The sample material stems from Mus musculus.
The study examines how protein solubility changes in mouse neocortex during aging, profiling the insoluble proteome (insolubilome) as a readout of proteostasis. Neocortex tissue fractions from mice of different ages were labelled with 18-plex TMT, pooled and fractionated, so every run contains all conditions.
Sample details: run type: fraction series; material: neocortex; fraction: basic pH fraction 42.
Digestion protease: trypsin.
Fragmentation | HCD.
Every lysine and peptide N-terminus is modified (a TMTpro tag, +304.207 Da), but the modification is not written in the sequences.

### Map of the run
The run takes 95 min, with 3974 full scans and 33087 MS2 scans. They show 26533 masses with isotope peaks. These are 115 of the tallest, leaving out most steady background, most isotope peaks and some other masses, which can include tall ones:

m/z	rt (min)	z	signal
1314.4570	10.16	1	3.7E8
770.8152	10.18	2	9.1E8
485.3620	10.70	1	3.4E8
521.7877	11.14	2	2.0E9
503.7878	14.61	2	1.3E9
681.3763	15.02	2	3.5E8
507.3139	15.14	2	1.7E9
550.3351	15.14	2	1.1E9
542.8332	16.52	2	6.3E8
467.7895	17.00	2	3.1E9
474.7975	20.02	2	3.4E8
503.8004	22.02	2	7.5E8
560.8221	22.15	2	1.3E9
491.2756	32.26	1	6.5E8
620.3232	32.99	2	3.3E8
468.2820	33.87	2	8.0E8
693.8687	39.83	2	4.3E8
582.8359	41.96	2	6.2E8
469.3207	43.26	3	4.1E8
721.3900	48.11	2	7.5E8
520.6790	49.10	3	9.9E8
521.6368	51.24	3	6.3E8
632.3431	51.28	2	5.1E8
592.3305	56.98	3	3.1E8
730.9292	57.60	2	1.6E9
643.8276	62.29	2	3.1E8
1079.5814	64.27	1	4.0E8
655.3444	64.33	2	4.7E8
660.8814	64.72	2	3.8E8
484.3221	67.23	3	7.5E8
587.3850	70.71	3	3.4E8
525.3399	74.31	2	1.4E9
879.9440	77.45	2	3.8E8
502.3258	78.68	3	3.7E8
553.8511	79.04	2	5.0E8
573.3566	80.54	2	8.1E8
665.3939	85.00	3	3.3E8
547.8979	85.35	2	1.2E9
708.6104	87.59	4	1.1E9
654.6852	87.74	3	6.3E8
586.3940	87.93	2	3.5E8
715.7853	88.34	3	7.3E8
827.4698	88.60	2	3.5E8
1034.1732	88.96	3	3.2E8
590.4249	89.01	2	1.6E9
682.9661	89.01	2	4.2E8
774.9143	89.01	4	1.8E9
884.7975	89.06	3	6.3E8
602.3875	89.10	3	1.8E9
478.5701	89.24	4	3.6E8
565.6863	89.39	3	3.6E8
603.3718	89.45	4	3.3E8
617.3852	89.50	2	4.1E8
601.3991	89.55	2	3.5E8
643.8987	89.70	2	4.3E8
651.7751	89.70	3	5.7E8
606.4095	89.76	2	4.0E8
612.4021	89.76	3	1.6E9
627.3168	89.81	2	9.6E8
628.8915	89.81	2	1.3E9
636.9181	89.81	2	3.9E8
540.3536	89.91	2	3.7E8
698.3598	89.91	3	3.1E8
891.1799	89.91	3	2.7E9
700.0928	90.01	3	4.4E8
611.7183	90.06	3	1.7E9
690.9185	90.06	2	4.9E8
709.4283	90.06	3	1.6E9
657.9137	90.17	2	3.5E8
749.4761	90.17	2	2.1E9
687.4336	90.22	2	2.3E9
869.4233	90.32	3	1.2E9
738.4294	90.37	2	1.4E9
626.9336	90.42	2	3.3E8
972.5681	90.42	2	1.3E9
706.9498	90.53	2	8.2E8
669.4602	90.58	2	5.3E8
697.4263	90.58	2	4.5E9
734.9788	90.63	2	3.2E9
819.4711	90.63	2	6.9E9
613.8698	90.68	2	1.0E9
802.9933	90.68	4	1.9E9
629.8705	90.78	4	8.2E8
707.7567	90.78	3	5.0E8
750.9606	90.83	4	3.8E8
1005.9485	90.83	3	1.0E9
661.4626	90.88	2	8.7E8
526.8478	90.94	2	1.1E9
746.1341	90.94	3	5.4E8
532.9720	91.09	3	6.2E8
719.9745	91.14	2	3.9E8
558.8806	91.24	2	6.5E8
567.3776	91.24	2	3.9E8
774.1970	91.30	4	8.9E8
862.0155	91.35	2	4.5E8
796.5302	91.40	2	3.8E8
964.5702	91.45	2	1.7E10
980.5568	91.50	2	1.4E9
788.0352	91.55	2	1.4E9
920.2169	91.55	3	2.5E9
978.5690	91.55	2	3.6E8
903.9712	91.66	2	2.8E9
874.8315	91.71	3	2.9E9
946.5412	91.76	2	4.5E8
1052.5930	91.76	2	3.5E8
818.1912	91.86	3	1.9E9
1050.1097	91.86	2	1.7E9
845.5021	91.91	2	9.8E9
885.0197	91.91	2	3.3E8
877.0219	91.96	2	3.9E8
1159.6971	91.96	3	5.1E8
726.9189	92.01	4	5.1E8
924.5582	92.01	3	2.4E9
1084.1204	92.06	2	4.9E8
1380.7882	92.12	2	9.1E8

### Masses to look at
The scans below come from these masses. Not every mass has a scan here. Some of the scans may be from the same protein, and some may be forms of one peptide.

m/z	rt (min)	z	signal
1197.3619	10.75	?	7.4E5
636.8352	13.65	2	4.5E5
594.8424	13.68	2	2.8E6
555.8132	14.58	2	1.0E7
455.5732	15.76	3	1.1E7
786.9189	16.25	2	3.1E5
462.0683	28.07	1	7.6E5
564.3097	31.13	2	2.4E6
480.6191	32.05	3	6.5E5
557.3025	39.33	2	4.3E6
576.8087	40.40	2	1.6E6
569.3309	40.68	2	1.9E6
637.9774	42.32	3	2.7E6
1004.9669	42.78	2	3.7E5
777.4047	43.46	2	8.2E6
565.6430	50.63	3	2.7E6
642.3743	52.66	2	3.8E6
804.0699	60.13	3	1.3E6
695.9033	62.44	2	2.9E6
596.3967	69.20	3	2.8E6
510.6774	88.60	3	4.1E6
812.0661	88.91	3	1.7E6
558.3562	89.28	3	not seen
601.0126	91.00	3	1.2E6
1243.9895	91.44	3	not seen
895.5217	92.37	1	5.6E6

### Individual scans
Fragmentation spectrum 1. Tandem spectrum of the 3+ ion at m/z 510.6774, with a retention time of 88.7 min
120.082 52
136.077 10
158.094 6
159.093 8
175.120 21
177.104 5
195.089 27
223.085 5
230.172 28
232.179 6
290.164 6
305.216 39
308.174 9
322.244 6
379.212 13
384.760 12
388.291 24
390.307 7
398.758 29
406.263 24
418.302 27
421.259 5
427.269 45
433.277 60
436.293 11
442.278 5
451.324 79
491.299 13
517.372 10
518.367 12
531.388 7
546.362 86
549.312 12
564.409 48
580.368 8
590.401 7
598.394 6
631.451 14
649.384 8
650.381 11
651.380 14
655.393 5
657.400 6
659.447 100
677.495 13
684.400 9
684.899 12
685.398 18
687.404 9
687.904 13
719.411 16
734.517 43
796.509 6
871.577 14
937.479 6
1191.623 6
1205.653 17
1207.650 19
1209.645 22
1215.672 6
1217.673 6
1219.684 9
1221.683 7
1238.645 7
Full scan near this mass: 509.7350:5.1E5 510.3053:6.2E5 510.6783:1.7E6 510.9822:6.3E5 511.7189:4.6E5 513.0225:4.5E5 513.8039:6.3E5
Candidate: QLLHGILK
ID confidence: high
Runners-up: none close
Source protein: E3 ubiquitin-protein ligase listerin (Ltn1, Q6A009)
Peaks accounted for: 195.089 int(HG), 305.216 whole tag, 308.174 int(LHG), 398.758 b(4)(2+), 421.259 int(LLHG), 427.269 b(5)(2+), 433.277 b(1), 436.293 y(5)(2+), 451.324 y(1), 518.367 a(2), 546.362 b(2), 564.409 y(2), 631.451 a(3), 659.447 b(3), 677.495 y(3), 734.517 y(4), 796.509 b(4), 871.577 y(5)

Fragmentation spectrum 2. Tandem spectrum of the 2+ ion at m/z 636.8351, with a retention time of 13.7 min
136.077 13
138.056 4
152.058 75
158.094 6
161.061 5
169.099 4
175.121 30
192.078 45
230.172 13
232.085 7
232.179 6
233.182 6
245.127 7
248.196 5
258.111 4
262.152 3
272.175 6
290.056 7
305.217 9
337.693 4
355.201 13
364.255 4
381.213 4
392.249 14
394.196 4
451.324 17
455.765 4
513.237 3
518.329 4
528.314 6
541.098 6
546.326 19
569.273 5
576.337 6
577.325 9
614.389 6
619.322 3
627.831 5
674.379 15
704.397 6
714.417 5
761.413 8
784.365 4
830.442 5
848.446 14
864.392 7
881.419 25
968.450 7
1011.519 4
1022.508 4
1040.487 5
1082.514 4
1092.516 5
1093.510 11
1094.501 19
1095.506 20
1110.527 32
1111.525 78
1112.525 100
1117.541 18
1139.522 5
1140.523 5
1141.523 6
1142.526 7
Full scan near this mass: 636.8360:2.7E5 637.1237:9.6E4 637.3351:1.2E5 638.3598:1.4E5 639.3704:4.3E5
Candidate: SPSQGSYSR
ID confidence: high
Runners-up: none close
Source protein: Pleckstrin homology domain-containing family A member 6 (Plekha6, Q7TQG1)
Peaks accounted for: 136.077 imm Y, 158.094 y(1)-17, 175.121 y(1), 245.127 y(2)-17, 262.152 y(2), 305.217 whole tag, 364.255 a(1), 392.249 b(1), 569.273 y(5), 576.337 b(3), 627.831 parent-18(2+), 704.397 b(4), 761.413 b(5), 784.365 y(7), 830.442 b(6)-18, 848.446 b(6), 864.392 y(8)-17, 881.419 y(8), 1011.519 b(7)

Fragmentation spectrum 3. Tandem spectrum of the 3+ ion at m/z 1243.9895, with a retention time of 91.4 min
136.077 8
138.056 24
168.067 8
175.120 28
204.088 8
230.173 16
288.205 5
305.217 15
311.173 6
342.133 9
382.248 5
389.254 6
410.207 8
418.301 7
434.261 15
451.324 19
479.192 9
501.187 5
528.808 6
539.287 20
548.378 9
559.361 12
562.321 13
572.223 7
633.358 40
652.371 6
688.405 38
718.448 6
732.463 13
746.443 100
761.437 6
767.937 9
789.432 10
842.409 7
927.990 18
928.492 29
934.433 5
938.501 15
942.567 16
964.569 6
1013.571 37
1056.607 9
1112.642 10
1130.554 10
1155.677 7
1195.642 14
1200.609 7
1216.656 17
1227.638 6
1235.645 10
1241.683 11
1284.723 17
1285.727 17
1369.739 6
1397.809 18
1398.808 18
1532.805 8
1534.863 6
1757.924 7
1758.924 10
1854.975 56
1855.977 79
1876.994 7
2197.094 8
Candidate: EQALPVGGVELHPEDPPQYQEVPLDEAVTLR
ID confidence: high
Runners-up: none close
Source protein: Transmembrane protein 132A (Tmem132a, Q922P8)
Peaks accounted for: 136.077 imm Y, 175.120 y(1), 288.205 y(2), 305.217 whole tag, 311.173 int(PVGG), 342.133 int(PED), 389.254 y(3), 434.261 b(1), 479.192 int(HPED), 539.287 int(PVGGVE), 559.361 y(5), 562.321 b(2), 633.358 b(3), 688.405 y(6), 718.448 a(4), 746.443 b(4), 767.937 b(12)(2+), 927.990 y(16)(2+), 928.492 y(16)(2+) iso1, 938.501 b(15)(2+), 942.567 b(6), 1013.571 y(9), 1056.607 b(8), 1112.642 y(10), 1155.677 b(9), 1241.683 y(11), 1284.723 b(10), 1285.727 b(10) iso1, 1369.739 y(12), 1397.809 b(11), 1398.808 b(11) iso1, 1532.805 y(13), 1534.863 b(12), 1757.924 y(15), 1758.924 y(15) iso1, 1854.975 y(16), 1855.977 y(16) iso1

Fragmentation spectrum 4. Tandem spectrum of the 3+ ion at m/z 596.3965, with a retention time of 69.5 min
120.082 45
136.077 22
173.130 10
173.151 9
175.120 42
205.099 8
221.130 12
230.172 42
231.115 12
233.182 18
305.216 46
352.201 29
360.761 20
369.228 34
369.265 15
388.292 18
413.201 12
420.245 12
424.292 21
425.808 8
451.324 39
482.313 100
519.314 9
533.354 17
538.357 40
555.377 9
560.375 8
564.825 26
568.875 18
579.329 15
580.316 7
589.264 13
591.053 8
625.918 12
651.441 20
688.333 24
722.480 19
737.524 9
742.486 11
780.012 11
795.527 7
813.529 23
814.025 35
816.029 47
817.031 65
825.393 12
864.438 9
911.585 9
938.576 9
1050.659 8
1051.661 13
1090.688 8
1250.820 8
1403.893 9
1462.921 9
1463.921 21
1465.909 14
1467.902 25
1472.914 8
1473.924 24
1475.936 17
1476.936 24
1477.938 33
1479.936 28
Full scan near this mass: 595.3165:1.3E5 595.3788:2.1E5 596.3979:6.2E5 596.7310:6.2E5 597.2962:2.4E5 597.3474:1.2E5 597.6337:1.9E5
Candidate: KLTNALSK
ID confidence: fairly high
Runners-up: none close
Source protein: Dystrobrevin alpha (Dtna, Q9D2N4)
Peaks accounted for: 305.216 whole tag, 369.265 b(1)(2+), 425.808 b(2)(2+), 451.324 y(1), 533.354 b(4)(2+), 538.357 y(2), 568.875 b(5)(2+), 651.441 y(3), 722.480 y(4), 737.524 b(1), 1050.659 y(7)

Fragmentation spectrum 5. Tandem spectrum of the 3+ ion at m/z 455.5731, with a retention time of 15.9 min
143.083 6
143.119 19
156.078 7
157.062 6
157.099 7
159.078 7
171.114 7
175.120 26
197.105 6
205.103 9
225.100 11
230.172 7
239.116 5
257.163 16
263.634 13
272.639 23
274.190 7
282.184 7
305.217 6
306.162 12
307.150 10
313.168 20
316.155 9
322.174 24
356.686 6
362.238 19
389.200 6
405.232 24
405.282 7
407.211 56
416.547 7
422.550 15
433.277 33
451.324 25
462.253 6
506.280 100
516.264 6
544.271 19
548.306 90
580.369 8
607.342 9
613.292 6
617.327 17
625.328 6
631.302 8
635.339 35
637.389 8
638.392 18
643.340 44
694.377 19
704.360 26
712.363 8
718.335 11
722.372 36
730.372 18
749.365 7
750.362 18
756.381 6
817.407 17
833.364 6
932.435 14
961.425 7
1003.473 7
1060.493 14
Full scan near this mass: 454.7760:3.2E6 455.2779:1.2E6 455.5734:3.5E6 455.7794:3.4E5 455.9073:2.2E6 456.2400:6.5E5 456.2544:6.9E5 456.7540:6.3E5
Candidate: GADSSHTMRV
ID confidence: high
Runners-up: none close
Source protein: Pleckstrin homology domain-containing family A member 6 (Plekha6, Q7TQG1)
Peaks accounted for: 197.105 int(SH-28), 225.100 int(SH), 239.116 int(HT), 257.163 y(2)-17, 274.190 y(2), 305.217 whole tag, 313.168 y(5)-18(2+), 322.174 y(5)(2+), 356.686 y(6)-18(2+), 362.238 b(1), 389.200 int(TMR), 405.232 y(3), 405.282 a(2), 433.277 b(2), 506.280 y(4), 548.306 b(3), 607.342 a(4), 617.327 b(4)-18, 625.328 y(5)-18, 635.339 b(4), 643.340 y(5), 694.377 a(5), 704.360 b(5)-18, 712.363 y(6)-18, 722.372 b(5), 730.372 y(6), 817.407 y(7), 932.435 y(8), 1003.473 y(9)

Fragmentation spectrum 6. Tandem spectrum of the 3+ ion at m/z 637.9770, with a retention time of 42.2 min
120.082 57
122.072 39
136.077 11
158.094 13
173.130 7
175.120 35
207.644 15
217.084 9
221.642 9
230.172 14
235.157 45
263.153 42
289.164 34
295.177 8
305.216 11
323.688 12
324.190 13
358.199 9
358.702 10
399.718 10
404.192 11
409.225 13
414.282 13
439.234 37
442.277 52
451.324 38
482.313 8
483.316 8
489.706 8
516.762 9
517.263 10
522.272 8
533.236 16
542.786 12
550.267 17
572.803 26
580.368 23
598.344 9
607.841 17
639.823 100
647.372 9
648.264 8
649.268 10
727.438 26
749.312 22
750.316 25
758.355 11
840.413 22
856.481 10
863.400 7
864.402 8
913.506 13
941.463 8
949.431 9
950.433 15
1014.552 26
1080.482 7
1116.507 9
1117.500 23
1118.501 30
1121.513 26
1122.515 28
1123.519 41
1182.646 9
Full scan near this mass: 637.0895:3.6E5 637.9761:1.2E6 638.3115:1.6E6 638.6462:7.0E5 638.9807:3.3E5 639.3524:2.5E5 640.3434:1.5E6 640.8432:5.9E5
Candidate: HFGSTESITDEDGGR
ID confidence: high
Runners-up: none close
Source protein: Microtubule-associated serine/threonine-protein kinase 1 (Mast1, Q9R1L5)
Peaks accounted for: 120.082 imm F, 158.094 y(1)-17, 175.120 y(1), 221.642 b(1)(2+), 289.164 y(3), 295.177 b(2)(2+), 305.216 whole tag, 323.688 b(3)(2+), 358.199 b(4)-18(2+), 404.192 y(4), 414.282 a(1), 442.277 b(1), 516.762 b(7)-18(2+), 517.263 b(7)-18(2+) iso1, 533.236 y(5), 648.264 y(6), 749.312 y(7), 949.431 y(9)

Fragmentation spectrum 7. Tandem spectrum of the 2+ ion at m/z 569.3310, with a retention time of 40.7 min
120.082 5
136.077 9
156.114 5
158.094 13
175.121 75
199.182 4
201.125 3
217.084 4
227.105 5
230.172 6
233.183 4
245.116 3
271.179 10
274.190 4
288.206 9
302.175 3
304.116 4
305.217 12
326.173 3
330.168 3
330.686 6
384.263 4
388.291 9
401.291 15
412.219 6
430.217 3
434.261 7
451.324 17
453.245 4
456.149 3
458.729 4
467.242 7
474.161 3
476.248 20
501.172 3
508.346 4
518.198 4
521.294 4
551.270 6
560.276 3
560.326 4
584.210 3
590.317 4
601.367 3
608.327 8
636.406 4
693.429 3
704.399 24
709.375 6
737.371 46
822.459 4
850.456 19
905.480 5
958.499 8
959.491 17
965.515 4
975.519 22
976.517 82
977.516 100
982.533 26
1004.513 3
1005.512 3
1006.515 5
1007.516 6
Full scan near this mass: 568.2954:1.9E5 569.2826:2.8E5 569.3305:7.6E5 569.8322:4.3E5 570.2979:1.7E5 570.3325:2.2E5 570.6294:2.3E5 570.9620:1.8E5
Candidate: ESSELLR
ID confidence: high
Runners-up: none close
Source protein: Rap guanine nucleotide exchange factor 4 (Rapgef4, Q9EQZ6)
Peaks accounted for: 158.094 y(1)-17, 175.121 y(1), 271.179 y(2)-17, 288.206 y(2), 304.116 int(SSE), 305.217 whole tag, 330.168 int(SEL), 384.263 y(3)-17, 401.291 y(3), 434.261 b(1), 521.294 b(2), 560.326 parent-18(2+), 590.317 b(3)-18, 608.327 b(3), 704.399 y(6), 709.375 a(4), 737.371 b(4), 822.459 a(5), 850.456 b(5)

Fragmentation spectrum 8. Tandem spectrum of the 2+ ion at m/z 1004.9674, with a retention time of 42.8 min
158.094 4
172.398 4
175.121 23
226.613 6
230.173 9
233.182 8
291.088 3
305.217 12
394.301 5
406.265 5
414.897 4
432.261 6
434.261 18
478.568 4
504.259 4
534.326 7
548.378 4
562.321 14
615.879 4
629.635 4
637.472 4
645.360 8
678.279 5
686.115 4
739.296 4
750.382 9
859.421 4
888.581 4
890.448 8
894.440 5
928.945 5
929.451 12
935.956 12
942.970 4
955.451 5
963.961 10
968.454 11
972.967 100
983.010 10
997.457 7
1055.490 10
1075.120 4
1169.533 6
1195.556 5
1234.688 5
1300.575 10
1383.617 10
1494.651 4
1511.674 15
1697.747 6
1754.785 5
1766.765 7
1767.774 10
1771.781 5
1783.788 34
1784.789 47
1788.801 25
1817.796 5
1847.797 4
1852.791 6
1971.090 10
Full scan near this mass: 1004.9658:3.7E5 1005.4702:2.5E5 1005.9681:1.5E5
Candidate: EQM(ox)MNSSMSSGSGSLR
ID confidence: fairly high
Runners-up: EQMM(ox)NSSMSSGSGSLR [very low]
Source protein: Disks large homolog 3 (Dlg3, P70175)
Peaks accounted for (best match): 158.094 y(1)-17, 175.121 y(1), 305.217 whole tag, 406.265 a(1), 432.261 y(4), 434.261 b(1), 534.326 a(2), 562.321 b(2), 645.360 b(3)-64, 750.382 y(8), 890.448 b(5)-64, 968.454 y(10), 972.967 parent-64(2+), 1055.490 y(11), 1169.533 y(12), 1195.556 b(8)-64, 1300.575 y(13), 1383.617 y(14)-64, 1511.674 y(15)-64, 1817.796 b(15)-17

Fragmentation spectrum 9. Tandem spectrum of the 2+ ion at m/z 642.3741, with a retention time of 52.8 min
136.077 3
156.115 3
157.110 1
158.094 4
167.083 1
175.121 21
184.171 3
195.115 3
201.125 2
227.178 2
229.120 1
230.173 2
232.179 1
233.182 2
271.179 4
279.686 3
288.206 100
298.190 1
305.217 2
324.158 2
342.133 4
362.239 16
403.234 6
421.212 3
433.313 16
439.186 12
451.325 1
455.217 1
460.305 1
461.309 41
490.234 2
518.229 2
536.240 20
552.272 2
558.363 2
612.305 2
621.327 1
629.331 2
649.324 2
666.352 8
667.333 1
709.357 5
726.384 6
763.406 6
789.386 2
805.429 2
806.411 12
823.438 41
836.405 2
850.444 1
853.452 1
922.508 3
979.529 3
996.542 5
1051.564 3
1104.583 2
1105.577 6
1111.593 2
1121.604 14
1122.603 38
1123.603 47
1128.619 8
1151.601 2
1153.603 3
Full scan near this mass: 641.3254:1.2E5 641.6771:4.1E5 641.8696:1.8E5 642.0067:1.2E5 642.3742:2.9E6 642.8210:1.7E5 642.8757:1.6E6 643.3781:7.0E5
Candidate: GVPPPEDLR
ID confidence: high
Runners-up: none close
Source protein: Pleckstrin homology domain-containing family A member 6 (Plekha6, Q7TQG1)
Peaks accounted for: 157.110 y(1)-18, 158.094 y(1)-17, 175.121 y(1), 195.115 int(PP), 201.125 int(DL-28), 229.120 int(DL), 271.179 y(2)-17, 288.206 y(2), 305.217 whole tag, 324.158 int(PPE), 342.133 int(PED), 362.239 b(1), 403.234 y(3), 421.212 int(PPPE), 433.313 a(2), 439.186 int(PPED), 455.217 int(PEDL), 461.309 b(2), 536.240 int(PPPED), 552.272 int(PPEDL), 558.363 b(3), 612.305 y(5)-17, 629.331 y(5), 649.324 int(PPPEDL), 709.357 y(6)-17, 726.384 y(6), 805.429 y(7)-18, 806.411 y(7)-17, 823.438 y(7), 922.508 y(8), 996.542 b(7)

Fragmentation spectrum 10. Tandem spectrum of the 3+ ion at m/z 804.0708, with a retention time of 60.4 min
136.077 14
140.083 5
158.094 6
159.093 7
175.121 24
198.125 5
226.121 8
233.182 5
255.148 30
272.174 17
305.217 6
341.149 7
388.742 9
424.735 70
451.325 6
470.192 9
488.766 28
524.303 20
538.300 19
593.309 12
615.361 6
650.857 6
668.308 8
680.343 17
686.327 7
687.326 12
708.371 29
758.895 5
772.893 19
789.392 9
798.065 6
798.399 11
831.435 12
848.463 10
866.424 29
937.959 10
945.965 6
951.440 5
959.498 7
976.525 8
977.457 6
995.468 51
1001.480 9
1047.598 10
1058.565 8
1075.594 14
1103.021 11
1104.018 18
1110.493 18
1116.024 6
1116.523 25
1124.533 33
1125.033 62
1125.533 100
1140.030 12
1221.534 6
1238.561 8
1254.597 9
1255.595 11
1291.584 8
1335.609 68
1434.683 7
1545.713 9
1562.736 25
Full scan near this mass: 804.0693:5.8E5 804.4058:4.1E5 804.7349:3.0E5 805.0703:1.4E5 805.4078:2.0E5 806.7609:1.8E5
Candidate: NGRTDQVPQDEWSGYTPR
ID confidence: high
Runners-up: none close
Source protein: a variant or close relative of Disks large-associated protein 1 (Dlgap1, Q9D415)
Peaks accounted for: 136.077 imm Y, 158.094 y(1)-17, 159.093 imm W, 175.121 y(1), 198.125 int(PQ-28), 226.121 int(PQ), 255.148 y(2)-17, 272.174 y(2), 305.217 whole tag, 341.149 int(PQD), 424.735 b(5)(2+), 470.192 int(PQDE), 488.766 b(6)(2+), 538.300 b(7)(2+), 593.309 y(5), 615.361 b(3)-17, 650.857 b(9)(2+), 668.308 y(11)(2+), 680.343 y(6), 708.371 b(10)(2+), 772.893 b(11)(2+), 798.065 parent-18(3+), 798.399 parent-17(3+), 831.435 b(5)-17, 848.463 b(5), 866.424 y(7), 937.959 b(14)(2+), 959.498 b(6)-17, 976.525 b(6), 977.457 y(8)-18, 995.468 y(8), 1047.598 a(7), 1058.565 b(7)-17, 1075.594 b(7), 1110.493 y(9), 1221.534 y(10)-17, 1238.561 y(10), 1335.609 y(11), 1434.683 y(12), 1545.713 y(13)-17, 1562.736 y(13)

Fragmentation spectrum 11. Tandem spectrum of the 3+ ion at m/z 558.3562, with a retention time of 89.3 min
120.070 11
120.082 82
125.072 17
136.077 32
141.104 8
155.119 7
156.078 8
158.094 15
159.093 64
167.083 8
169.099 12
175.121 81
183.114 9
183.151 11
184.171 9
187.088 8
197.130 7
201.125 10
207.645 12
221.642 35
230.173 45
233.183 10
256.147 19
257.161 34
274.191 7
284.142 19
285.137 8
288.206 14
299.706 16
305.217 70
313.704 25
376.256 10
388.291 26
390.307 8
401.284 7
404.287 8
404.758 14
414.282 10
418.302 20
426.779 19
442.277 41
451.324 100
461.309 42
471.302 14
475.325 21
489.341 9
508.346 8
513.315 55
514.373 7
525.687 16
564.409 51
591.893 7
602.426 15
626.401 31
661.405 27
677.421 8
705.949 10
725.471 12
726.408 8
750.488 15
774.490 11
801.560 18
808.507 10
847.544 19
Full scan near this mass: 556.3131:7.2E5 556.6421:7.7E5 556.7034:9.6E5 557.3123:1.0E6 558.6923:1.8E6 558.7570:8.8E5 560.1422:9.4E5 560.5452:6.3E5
Candidate: HALVTPWLK
ID confidence: high
Runners-up: none close
Source protein: E3 ubiquitin-protein ligase listerin (Ltn1, Q6A009)
Peaks accounted for: 159.093 imm W, 221.642 b(1)(2+), 257.161 b(2)(2+), 305.217 whole tag, 313.704 b(3)(2+), 404.758 b(5)-18(2+), 414.282 a(1), 442.277 b(1), 451.324 y(1), 513.315 b(2), 564.409 y(2), 626.401 b(3), 725.471 b(4), 750.488 y(3), 808.507 b(5)-18, 847.544 y(4)

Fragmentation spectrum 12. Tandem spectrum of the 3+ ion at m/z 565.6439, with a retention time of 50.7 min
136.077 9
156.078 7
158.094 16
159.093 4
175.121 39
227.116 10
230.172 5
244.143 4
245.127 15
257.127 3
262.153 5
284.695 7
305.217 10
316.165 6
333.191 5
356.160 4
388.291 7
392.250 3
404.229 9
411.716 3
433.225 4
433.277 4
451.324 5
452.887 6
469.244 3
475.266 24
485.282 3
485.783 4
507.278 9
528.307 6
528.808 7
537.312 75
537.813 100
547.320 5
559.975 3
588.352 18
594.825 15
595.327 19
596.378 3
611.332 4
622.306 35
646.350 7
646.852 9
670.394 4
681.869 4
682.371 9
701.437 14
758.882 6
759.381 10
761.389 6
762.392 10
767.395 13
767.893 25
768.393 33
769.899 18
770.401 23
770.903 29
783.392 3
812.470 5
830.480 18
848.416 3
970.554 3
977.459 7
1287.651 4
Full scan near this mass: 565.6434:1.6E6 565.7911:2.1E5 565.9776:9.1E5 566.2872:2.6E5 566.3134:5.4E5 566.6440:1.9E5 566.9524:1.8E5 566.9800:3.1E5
Candidate: SDDSRELIAAASR
ID confidence: high
Runners-up: none close
Source protein: Metabotropic glutamate receptor 3 (Grm3, Q9QYS2)
Peaks accounted for: 158.094 y(1)-17, 175.121 y(1), 244.143 y(2)-18, 245.127 y(2)-17, 262.153 y(2), 305.217 whole tag, 316.165 y(3)-17, 333.191 y(3), 392.250 b(1), 404.229 y(4), 433.225 b(5)(2+), 475.266 y(5), 485.282 y(9)-17(2+), 485.783 y(9)-17(2+) iso1, 507.278 b(2), 528.307 y(10)-18(2+), 528.808 y(10)-18(2+) iso1, 537.312 y(10)(2+), 537.813 y(10)(2+) iso1, 588.352 y(6), 594.825 y(11)(2+), 595.327 y(11)(2+) iso1, 622.306 b(3), 646.350 b(9)(2+), 646.852 b(9)(2+) iso1, 681.869 b(10)(2+), 701.437 y(7), 812.470 y(8)-18, 830.480 y(8), 848.416 b(5)-17, 977.459 b(6)-17

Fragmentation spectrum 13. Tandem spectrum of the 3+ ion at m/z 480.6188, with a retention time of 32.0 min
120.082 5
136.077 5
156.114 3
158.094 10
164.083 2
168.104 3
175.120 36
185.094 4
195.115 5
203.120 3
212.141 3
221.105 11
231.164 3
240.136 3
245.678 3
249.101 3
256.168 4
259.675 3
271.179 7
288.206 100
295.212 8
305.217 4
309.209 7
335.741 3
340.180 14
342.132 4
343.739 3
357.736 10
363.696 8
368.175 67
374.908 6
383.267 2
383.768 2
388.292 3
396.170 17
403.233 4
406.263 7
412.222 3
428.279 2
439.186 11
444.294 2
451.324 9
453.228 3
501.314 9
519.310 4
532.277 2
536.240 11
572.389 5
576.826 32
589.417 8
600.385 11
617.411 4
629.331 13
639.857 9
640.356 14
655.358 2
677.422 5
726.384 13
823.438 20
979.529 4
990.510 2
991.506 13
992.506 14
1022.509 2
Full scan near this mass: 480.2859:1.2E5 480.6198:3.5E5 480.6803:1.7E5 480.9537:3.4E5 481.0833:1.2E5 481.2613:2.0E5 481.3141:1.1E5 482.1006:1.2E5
Against scan 9, the neutral mass is about 156.10 Da heavier. The peaks in common include that scan's y(1), y(2), y(3), y(5), y(6) and y(7). Shifted by that mass: scan 9's b(2) to 617.411 (b(3) here).
Candidate: RGVPPPEDLR
ID confidence: high
Runners-up: none close
Source protein: Pleckstrin homology domain-containing family A member 6 (Plekha6, Q7TQG1)
Peaks accounted for: 158.094 y(1)-17, 175.120 y(1), 195.115 int(PP), 231.164 b(1)(2+), 259.675 b(2)(2+), 271.179 y(2)-17, 288.206 y(2), 305.217 whole tag, 309.209 b(3)(2+), 342.132 int(PED), 357.736 b(4)(2+), 363.696 y(6)(2+), 403.233 y(3), 406.263 b(5)(2+), 412.222 y(7)(2+), 439.186 int(PPED), 501.314 b(2)-17, 519.310 b(7)(2+), 532.277 y(4), 536.240 int(PPPED), 576.826 b(8)(2+), 589.417 a(3), 600.385 b(3)-17, 617.411 b(3), 629.331 y(5), 726.384 y(6), 823.438 y(7), 979.529 y(9)

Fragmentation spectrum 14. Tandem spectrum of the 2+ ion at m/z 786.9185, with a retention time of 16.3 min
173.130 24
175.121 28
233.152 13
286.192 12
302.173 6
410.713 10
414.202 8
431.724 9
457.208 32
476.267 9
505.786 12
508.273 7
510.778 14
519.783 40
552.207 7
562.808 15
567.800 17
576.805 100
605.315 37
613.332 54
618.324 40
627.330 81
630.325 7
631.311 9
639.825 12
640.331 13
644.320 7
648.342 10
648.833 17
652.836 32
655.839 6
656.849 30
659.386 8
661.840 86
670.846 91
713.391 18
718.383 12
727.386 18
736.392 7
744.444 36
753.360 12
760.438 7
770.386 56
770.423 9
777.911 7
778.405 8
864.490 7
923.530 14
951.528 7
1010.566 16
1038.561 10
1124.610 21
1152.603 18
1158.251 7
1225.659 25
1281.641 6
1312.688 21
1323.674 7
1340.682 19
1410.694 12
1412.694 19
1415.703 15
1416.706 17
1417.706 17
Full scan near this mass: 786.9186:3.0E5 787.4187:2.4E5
Candidate: RGSATSSSNTSLT
ID confidence: high
Runners-up: none close
Source protein: Fibronectin type III and SPRY domain-containing protein 1 (Fsd1, Q7TPM6)
Peaks accounted for: 233.152 y(2), 302.173 y(3)-18, 476.267 b(7)(2+), 510.778 b(8)-18(2+), 519.783 b(8)(2+), 567.800 b(9)-18(2+), 576.805 b(9)(2+), 618.324 b(10)-18(2+), 627.330 b(10)(2+), 659.386 b(4)-17, 661.840 b(11)-18(2+), 670.846 b(11)(2+), 718.383 b(12)-18(2+), 727.386 b(12)(2+), 760.438 b(5)-17, 777.911 parent-18(2+), 778.405 parent-17(2+), 864.490 b(6), 923.530 a(7), 951.528 b(7), 1010.566 a(8), 1038.561 b(8), 1124.610 a(9), 1152.603 b(9), 1312.688 a(11), 1340.682 b(11)

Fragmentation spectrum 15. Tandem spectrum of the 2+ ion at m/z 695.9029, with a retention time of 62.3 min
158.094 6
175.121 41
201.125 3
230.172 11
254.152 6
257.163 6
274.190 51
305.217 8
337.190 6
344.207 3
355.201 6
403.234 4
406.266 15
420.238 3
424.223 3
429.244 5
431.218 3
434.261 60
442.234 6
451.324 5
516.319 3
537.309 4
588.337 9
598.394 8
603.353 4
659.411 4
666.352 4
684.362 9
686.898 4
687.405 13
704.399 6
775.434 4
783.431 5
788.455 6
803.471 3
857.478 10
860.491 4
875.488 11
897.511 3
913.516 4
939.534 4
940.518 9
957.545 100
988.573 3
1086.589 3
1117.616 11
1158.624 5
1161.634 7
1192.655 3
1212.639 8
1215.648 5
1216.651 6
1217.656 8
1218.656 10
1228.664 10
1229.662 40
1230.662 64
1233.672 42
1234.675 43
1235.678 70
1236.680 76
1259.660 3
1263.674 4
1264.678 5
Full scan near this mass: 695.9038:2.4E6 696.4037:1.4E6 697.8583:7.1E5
Candidate: EPGVTSIEVR
ID confidence: high
Runners-up: none close
Source protein: Transmembrane protein 132A (Tmem132a, Q922P8)
Peaks accounted for: 158.094 y(1)-17, 175.121 y(1), 201.125 int(VT), 254.152 int(PGV), 257.163 y(2)-17, 274.190 y(2), 305.217 whole tag, 355.201 int(PGVT), 403.234 y(3), 406.266 a(1), 431.218 int(TSIE), 434.261 b(1), 442.234 int(PGVTS), 516.319 y(4), 588.337 b(3), 603.353 y(5), 659.411 a(4), 686.898 parent-18(2+), 687.405 b(4), 704.399 y(6), 788.455 b(5), 803.471 y(7), 857.478 b(6)-18, 860.491 y(8), 875.488 b(6), 939.534 y(9)-18, 940.518 y(9)-17, 957.545 y(9), 988.573 b(7), 1117.616 b(8)

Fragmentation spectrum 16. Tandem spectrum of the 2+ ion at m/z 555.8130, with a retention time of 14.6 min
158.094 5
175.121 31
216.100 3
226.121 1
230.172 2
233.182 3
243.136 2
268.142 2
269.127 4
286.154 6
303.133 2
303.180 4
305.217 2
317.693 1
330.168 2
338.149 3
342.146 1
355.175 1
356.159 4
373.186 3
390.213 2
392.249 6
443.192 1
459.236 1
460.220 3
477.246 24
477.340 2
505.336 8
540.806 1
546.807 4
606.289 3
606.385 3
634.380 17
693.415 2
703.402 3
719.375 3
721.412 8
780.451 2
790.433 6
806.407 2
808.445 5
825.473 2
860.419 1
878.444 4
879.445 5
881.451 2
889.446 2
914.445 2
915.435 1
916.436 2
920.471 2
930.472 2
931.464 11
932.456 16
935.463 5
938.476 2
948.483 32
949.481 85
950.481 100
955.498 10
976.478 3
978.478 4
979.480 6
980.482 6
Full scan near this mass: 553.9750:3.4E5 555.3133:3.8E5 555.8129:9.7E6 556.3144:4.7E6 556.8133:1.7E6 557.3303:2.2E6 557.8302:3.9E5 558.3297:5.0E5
Candidate: SLESSQR
ID confidence: high
Runners-up: none close
Source protein: Disks large-associated protein 1 (Dlgap1, Q9D415)
Peaks accounted for: 158.094 y(1)-17, 175.121 y(1), 286.154 y(2)-17, 303.133 int(SSQ), 303.180 y(2), 305.217 whole tag, 330.168 int(LES), 373.186 y(3)-17, 390.213 y(3), 392.249 b(1), 459.236 y(4)-18, 460.220 y(4)-17, 477.246 y(4), 477.340 a(2), 505.336 b(2), 546.807 parent-18(2+), 606.289 y(5), 606.385 a(3), 634.380 b(3), 693.415 a(4), 703.402 b(4)-18, 719.375 y(6), 721.412 b(4), 780.451 a(5), 790.433 b(5)-18, 808.445 b(5)

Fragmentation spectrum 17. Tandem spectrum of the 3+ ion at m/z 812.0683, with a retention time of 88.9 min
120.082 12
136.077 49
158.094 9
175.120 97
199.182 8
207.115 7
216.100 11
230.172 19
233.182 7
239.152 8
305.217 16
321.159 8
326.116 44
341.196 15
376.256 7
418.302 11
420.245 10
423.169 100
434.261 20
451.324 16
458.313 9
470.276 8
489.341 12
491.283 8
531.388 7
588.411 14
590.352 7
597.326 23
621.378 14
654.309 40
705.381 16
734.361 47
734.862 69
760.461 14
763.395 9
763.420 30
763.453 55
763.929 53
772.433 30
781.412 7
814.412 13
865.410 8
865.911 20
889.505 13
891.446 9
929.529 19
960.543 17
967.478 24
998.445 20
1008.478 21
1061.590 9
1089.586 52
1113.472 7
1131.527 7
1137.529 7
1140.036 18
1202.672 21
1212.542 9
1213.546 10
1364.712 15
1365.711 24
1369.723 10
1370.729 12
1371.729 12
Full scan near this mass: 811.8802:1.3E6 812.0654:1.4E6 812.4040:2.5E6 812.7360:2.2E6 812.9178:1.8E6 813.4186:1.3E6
Candidate: DAVDFDVRVDTQDQGMYR
ID confidence: high
Runners-up: none close
Source protein: Brefeldin A-inhibited guanine nucleotide-exchange protein 1 (Arfgef1, G3X9K3)
Peaks accounted for: 120.082 imm F, 136.077 imm Y, 158.094 y(1)-17, 175.120 y(1), 305.217 whole tag, 321.159 y(2)-17, 420.245 b(1), 470.276 int(DVRV), 491.283 b(2), 590.352 b(3), 654.309 y(5), 705.381 b(4), 734.361 y(12)(2+), 734.862 y(12)(2+) iso1, 865.410 y(14)(2+), 967.478 b(6), 998.445 y(8), 1113.472 y(9), 1212.542 y(10), 1213.546 y(10) iso1

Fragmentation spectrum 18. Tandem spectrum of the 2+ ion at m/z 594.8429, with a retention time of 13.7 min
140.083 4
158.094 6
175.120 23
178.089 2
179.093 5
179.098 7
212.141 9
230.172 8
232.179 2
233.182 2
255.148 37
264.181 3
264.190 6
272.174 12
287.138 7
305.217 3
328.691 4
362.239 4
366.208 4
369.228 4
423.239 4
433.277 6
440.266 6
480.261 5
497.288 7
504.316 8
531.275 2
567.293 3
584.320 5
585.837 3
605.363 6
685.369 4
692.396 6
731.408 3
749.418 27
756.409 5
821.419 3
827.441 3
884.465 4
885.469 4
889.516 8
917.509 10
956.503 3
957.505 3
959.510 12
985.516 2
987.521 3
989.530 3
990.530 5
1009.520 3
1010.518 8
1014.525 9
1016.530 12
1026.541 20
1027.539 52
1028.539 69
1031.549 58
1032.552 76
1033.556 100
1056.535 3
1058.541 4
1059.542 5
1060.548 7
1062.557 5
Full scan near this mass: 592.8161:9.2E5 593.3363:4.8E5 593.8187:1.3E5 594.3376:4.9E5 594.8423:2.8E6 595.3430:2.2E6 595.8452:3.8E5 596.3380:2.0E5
Candidate: GAATSGPAPR
ID confidence: high
Runners-up: none close
Source protein: N-acylneuraminate cytidylyltransferase (Cmas, A0A0R4J0B4)
Peaks accounted for: 158.094 y(1)-17, 175.120 y(1), 255.148 y(2)-17, 272.174 y(2), 305.217 whole tag, 362.239 b(1), 423.239 y(4)-17, 433.277 b(2), 440.266 y(4), 480.261 y(5)-17, 497.288 y(5), 504.316 b(3), 567.293 y(6)-17, 584.320 y(6), 585.837 parent-18(2+), 605.363 b(4), 685.369 y(7), 692.396 b(5), 731.408 b(6)-18, 749.418 b(6), 756.409 y(8), 827.441 y(9), 889.516 a(8), 917.509 b(8)

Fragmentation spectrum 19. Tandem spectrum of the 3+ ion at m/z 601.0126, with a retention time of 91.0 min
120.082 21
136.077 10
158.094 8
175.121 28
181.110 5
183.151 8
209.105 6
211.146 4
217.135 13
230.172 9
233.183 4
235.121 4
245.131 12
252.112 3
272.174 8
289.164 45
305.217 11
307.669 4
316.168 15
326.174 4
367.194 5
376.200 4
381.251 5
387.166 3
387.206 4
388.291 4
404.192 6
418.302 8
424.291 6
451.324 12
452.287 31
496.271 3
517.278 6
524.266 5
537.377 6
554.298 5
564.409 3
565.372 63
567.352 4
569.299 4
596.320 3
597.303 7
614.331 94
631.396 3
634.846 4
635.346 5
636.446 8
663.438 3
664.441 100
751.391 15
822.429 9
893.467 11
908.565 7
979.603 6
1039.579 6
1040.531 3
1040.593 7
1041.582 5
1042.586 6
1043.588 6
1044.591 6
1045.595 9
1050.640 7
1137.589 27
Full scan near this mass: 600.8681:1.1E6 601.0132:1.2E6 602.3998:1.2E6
Candidate: FLVPFAAHPLDGGR
ID confidence: high
Runners-up: none close
Source protein: Transmembrane protein 132A (Tmem132a, Q922P8)
Peaks accounted for: 120.082 imm F, 158.094 y(1)-17, 175.121 y(1), 181.110 int(AH-28), 183.151 int(PL-28), 209.105 int(AH), 211.146 int(PL), 217.135 int(PF-28), 235.121 int(HP), 245.131 int(PF), 289.164 y(3), 305.217 whole tag, 307.669 y(6)(2+), 316.168 int(PFA), 326.174 int(PLD), 367.194 y(7)-18(2+), 376.200 y(7)(2+), 387.166 y(4)-17, 387.206 int(PFAA), 404.192 y(4), 424.291 a(1), 452.287 b(1), 517.278 y(5), 524.266 int(PFAAH), 537.377 a(2), 565.372 b(2), 569.299 y(11)(2+), 596.320 y(6)-18, 597.303 y(6)-17, 614.331 y(6), 636.446 a(3), 664.441 b(3), 751.391 y(7), 822.429 y(8), 893.467 y(9), 908.565 b(5), 979.603 b(6), 1040.531 y(10), 1050.640 b(7), 1137.589 y(11)

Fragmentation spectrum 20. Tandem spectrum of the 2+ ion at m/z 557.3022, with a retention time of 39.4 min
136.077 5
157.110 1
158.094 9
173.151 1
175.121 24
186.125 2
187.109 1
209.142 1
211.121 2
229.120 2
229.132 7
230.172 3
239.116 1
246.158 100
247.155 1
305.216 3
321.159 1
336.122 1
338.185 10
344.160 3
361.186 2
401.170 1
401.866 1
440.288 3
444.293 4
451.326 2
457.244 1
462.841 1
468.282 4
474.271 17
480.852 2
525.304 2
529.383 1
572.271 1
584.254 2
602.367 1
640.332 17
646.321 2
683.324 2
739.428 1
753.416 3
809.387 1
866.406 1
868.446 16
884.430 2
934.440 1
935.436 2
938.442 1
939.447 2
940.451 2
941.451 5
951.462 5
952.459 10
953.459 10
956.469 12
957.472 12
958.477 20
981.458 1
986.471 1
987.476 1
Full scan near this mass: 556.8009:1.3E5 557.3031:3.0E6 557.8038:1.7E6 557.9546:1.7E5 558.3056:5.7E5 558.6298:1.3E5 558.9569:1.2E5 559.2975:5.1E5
Candidate: YGDLDAR
ID confidence: high
Runners-up: none close
Source protein: Phosphatidate cytidylyltransferase 1 (Cds1, P98191)
Peaks accounted for: 136.077 imm Y, 157.110 y(1)-18, 158.094 y(1)-17, 175.121 y(1), 229.120 int(DL), 229.132 y(2)-17, 246.158 y(2), 305.216 whole tag, 344.160 y(3)-17, 361.186 y(3), 401.170 int(GDLD), 440.288 a(1), 457.244 y(4)-17, 468.282 b(1), 474.271 y(4), 525.304 b(2), 572.271 y(5)-17, 640.332 b(3), 646.321 y(6), 753.416 b(4), 868.446 b(5)

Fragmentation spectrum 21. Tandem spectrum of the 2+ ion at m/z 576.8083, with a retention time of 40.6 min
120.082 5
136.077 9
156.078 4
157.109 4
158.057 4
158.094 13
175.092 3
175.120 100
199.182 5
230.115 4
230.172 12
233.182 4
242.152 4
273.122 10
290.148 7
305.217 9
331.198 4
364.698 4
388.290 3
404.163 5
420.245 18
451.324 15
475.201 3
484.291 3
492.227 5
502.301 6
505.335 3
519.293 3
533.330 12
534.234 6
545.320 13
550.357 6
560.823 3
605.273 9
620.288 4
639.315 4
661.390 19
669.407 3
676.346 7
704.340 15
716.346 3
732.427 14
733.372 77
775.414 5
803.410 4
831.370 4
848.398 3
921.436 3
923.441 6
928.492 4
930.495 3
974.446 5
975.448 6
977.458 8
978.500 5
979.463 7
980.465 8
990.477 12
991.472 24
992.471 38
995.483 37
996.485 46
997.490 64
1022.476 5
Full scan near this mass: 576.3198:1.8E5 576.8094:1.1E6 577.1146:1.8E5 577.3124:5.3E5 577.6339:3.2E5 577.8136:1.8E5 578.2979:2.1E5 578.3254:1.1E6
Candidate: DLQAMDR
ID confidence: high
Runners-up: none close
Source protein: SWI/SNF-related matrix-associated actin-dependent regulator of chromatin subfamily A member 5 (Smarca5, Q91ZW3) (or a close relative)
Peaks accounted for: 157.109 y(1)-18, 158.094 y(1)-17, 175.120 y(1), 273.122 y(2)-17, 290.148 y(2), 305.217 whole tag, 404.163 y(3)-17, 420.245 b(1), 475.201 y(4)-17, 492.227 y(4), 505.335 a(2), 533.330 b(2), 620.288 y(5), 661.390 b(3), 716.346 y(6)-17, 732.427 b(4), 733.372 y(6), 978.500 b(6)

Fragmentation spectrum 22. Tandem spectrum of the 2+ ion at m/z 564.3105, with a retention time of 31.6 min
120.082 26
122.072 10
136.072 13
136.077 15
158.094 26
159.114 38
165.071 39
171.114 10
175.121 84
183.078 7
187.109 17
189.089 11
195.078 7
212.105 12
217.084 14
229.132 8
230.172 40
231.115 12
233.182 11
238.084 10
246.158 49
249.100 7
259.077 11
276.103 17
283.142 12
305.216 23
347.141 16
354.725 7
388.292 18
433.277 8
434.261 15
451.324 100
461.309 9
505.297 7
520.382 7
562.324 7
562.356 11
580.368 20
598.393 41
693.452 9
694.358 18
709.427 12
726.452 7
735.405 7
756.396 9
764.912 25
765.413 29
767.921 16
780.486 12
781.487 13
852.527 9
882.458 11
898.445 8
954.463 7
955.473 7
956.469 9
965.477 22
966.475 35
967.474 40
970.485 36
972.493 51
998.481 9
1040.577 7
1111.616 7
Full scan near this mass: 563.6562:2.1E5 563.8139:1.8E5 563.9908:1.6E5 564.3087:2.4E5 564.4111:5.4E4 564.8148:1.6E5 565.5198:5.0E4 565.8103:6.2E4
Candidate: EAFTEAR
ID confidence: fairly high
Runners-up: none close
Source protein: Integrin alpha-1 (Itga1, Q3V3R4)
Peaks accounted for: 120.082 imm F, 158.094 y(1)-17, 175.121 y(1), 229.132 y(2)-17, 246.158 y(2), 305.216 whole tag, 434.261 b(1), 505.297 b(2), 694.358 y(6), 735.405 b(4)-18, 882.458 b(5)

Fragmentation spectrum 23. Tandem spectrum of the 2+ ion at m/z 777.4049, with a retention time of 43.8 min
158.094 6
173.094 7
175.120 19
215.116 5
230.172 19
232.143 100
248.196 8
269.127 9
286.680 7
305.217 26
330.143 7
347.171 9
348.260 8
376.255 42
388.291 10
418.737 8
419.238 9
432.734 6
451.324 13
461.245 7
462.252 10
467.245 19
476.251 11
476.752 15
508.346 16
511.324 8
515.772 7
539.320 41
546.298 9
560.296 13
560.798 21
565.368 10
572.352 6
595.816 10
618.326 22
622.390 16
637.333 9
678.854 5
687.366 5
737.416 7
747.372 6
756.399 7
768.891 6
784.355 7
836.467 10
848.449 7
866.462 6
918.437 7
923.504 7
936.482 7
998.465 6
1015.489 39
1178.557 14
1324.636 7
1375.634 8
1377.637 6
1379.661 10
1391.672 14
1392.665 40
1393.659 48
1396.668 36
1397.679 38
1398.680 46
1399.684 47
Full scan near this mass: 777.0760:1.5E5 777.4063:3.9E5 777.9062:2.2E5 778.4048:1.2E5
Candidate: AYPGNEGTIDGR
ID confidence: high
Runners-up: none close
Source protein: Uncharacterized protein KIAA0930 homolog (Q3UE31)
Peaks accounted for: 158.094 y(1)-17, 175.120 y(1), 215.116 y(2)-17, 232.143 y(2), 269.127 int(PGN), 305.217 whole tag, 330.143 y(3)-17, 347.171 y(3), 348.260 a(1), 376.255 b(1), 511.324 a(2), 539.320 b(2), 618.326 y(6), 747.372 y(7), 768.891 parent-17(2+), 918.437 y(9), 936.482 b(6), 998.465 y(10)-17, 1015.489 y(10), 1178.557 y(11)

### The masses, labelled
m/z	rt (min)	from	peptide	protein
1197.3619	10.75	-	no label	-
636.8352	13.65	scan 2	SPSQGSYSR	Plekha6
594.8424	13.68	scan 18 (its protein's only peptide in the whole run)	GAATSGPAPR	Cmas (rests on one peptide)
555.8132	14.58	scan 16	SLESSQR	Dlgap1
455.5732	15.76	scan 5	GADSSHTMRV	Plekha6
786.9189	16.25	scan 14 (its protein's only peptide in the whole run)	RGSATSSSNTSLT	Fsd1 (rests on one peptide)
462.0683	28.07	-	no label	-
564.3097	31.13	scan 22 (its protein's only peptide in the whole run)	EAFTEAR	Itga1 (rests on one peptide)
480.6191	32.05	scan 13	RGVPPPEDLR	Plekha6
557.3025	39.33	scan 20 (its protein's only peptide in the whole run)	YGDLDAR	Cds1 (rests on one peptide)
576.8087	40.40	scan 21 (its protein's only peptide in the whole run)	DLQAMDR	Smarca5 (or a close relative) (rests on one peptide)
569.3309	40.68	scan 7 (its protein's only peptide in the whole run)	ESSELLR	Rapgef4 (rests on one peptide)
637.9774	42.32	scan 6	HFGSTESITDEDGGR	Mast1
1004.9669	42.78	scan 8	EQM(ox)MNSSMSSGSGSLR (site uncertain)	Dlg3
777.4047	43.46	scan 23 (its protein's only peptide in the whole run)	AYPGNEGTIDGR	Uncharacterized protein KIAA0930 homolog (Q3UE31) (rests on one peptide)
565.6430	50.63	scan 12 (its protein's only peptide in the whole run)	SDDSRELIAAASR	Grm3 (rests on one peptide)
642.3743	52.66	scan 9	GVPPPEDLR	Plekha6
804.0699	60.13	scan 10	NGRTDQVPQDEWSGYTPR	a variant or close relative of Dlgap1
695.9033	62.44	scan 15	EPGVTSIEVR	Tmem132a
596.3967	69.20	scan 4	KLTNALSK	Dtna
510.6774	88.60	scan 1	QLLHGILK	Ltn1
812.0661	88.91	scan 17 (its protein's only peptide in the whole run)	DAVDFDVRVDTQDQGMYR	Arfgef1 (rests on one peptide)
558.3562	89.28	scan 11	HALVTPWLK	Ltn1
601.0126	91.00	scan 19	FLVPFAAHPLDGGR	Tmem132a
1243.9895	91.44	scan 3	EQALPVGGVELHPEDPPQYQEVPLDEAVTLR	Tmem132a
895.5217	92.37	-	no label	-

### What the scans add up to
- Scans 1 and 11: 2 peptides of E3 ubiquitin-protein ligase listerin (Ltn1, Q6A009). These scans cover residues 729-737 and 1183-1190 of its 1767 residues.
- Scans 2, 5, 9 and 13: 4 peptides of Pleckstrin homology domain-containing family A member 6 (Plekha6, Q7TQG1). These scans cover residues 326-335, 459-467 and 1164-1173 of its 1173 residues.
- Scans 3, 15 and 19: 3 peptides of Transmembrane protein 132A (Tmem132a, Q922P8). These scans cover residues 225-255, 545-558 and 600-609 of its 1018 residues.
- Scans 10 and 16: 2 peptides of Disks large-associated protein 1 (Dlgap1, Q9D415) or of its close relatives.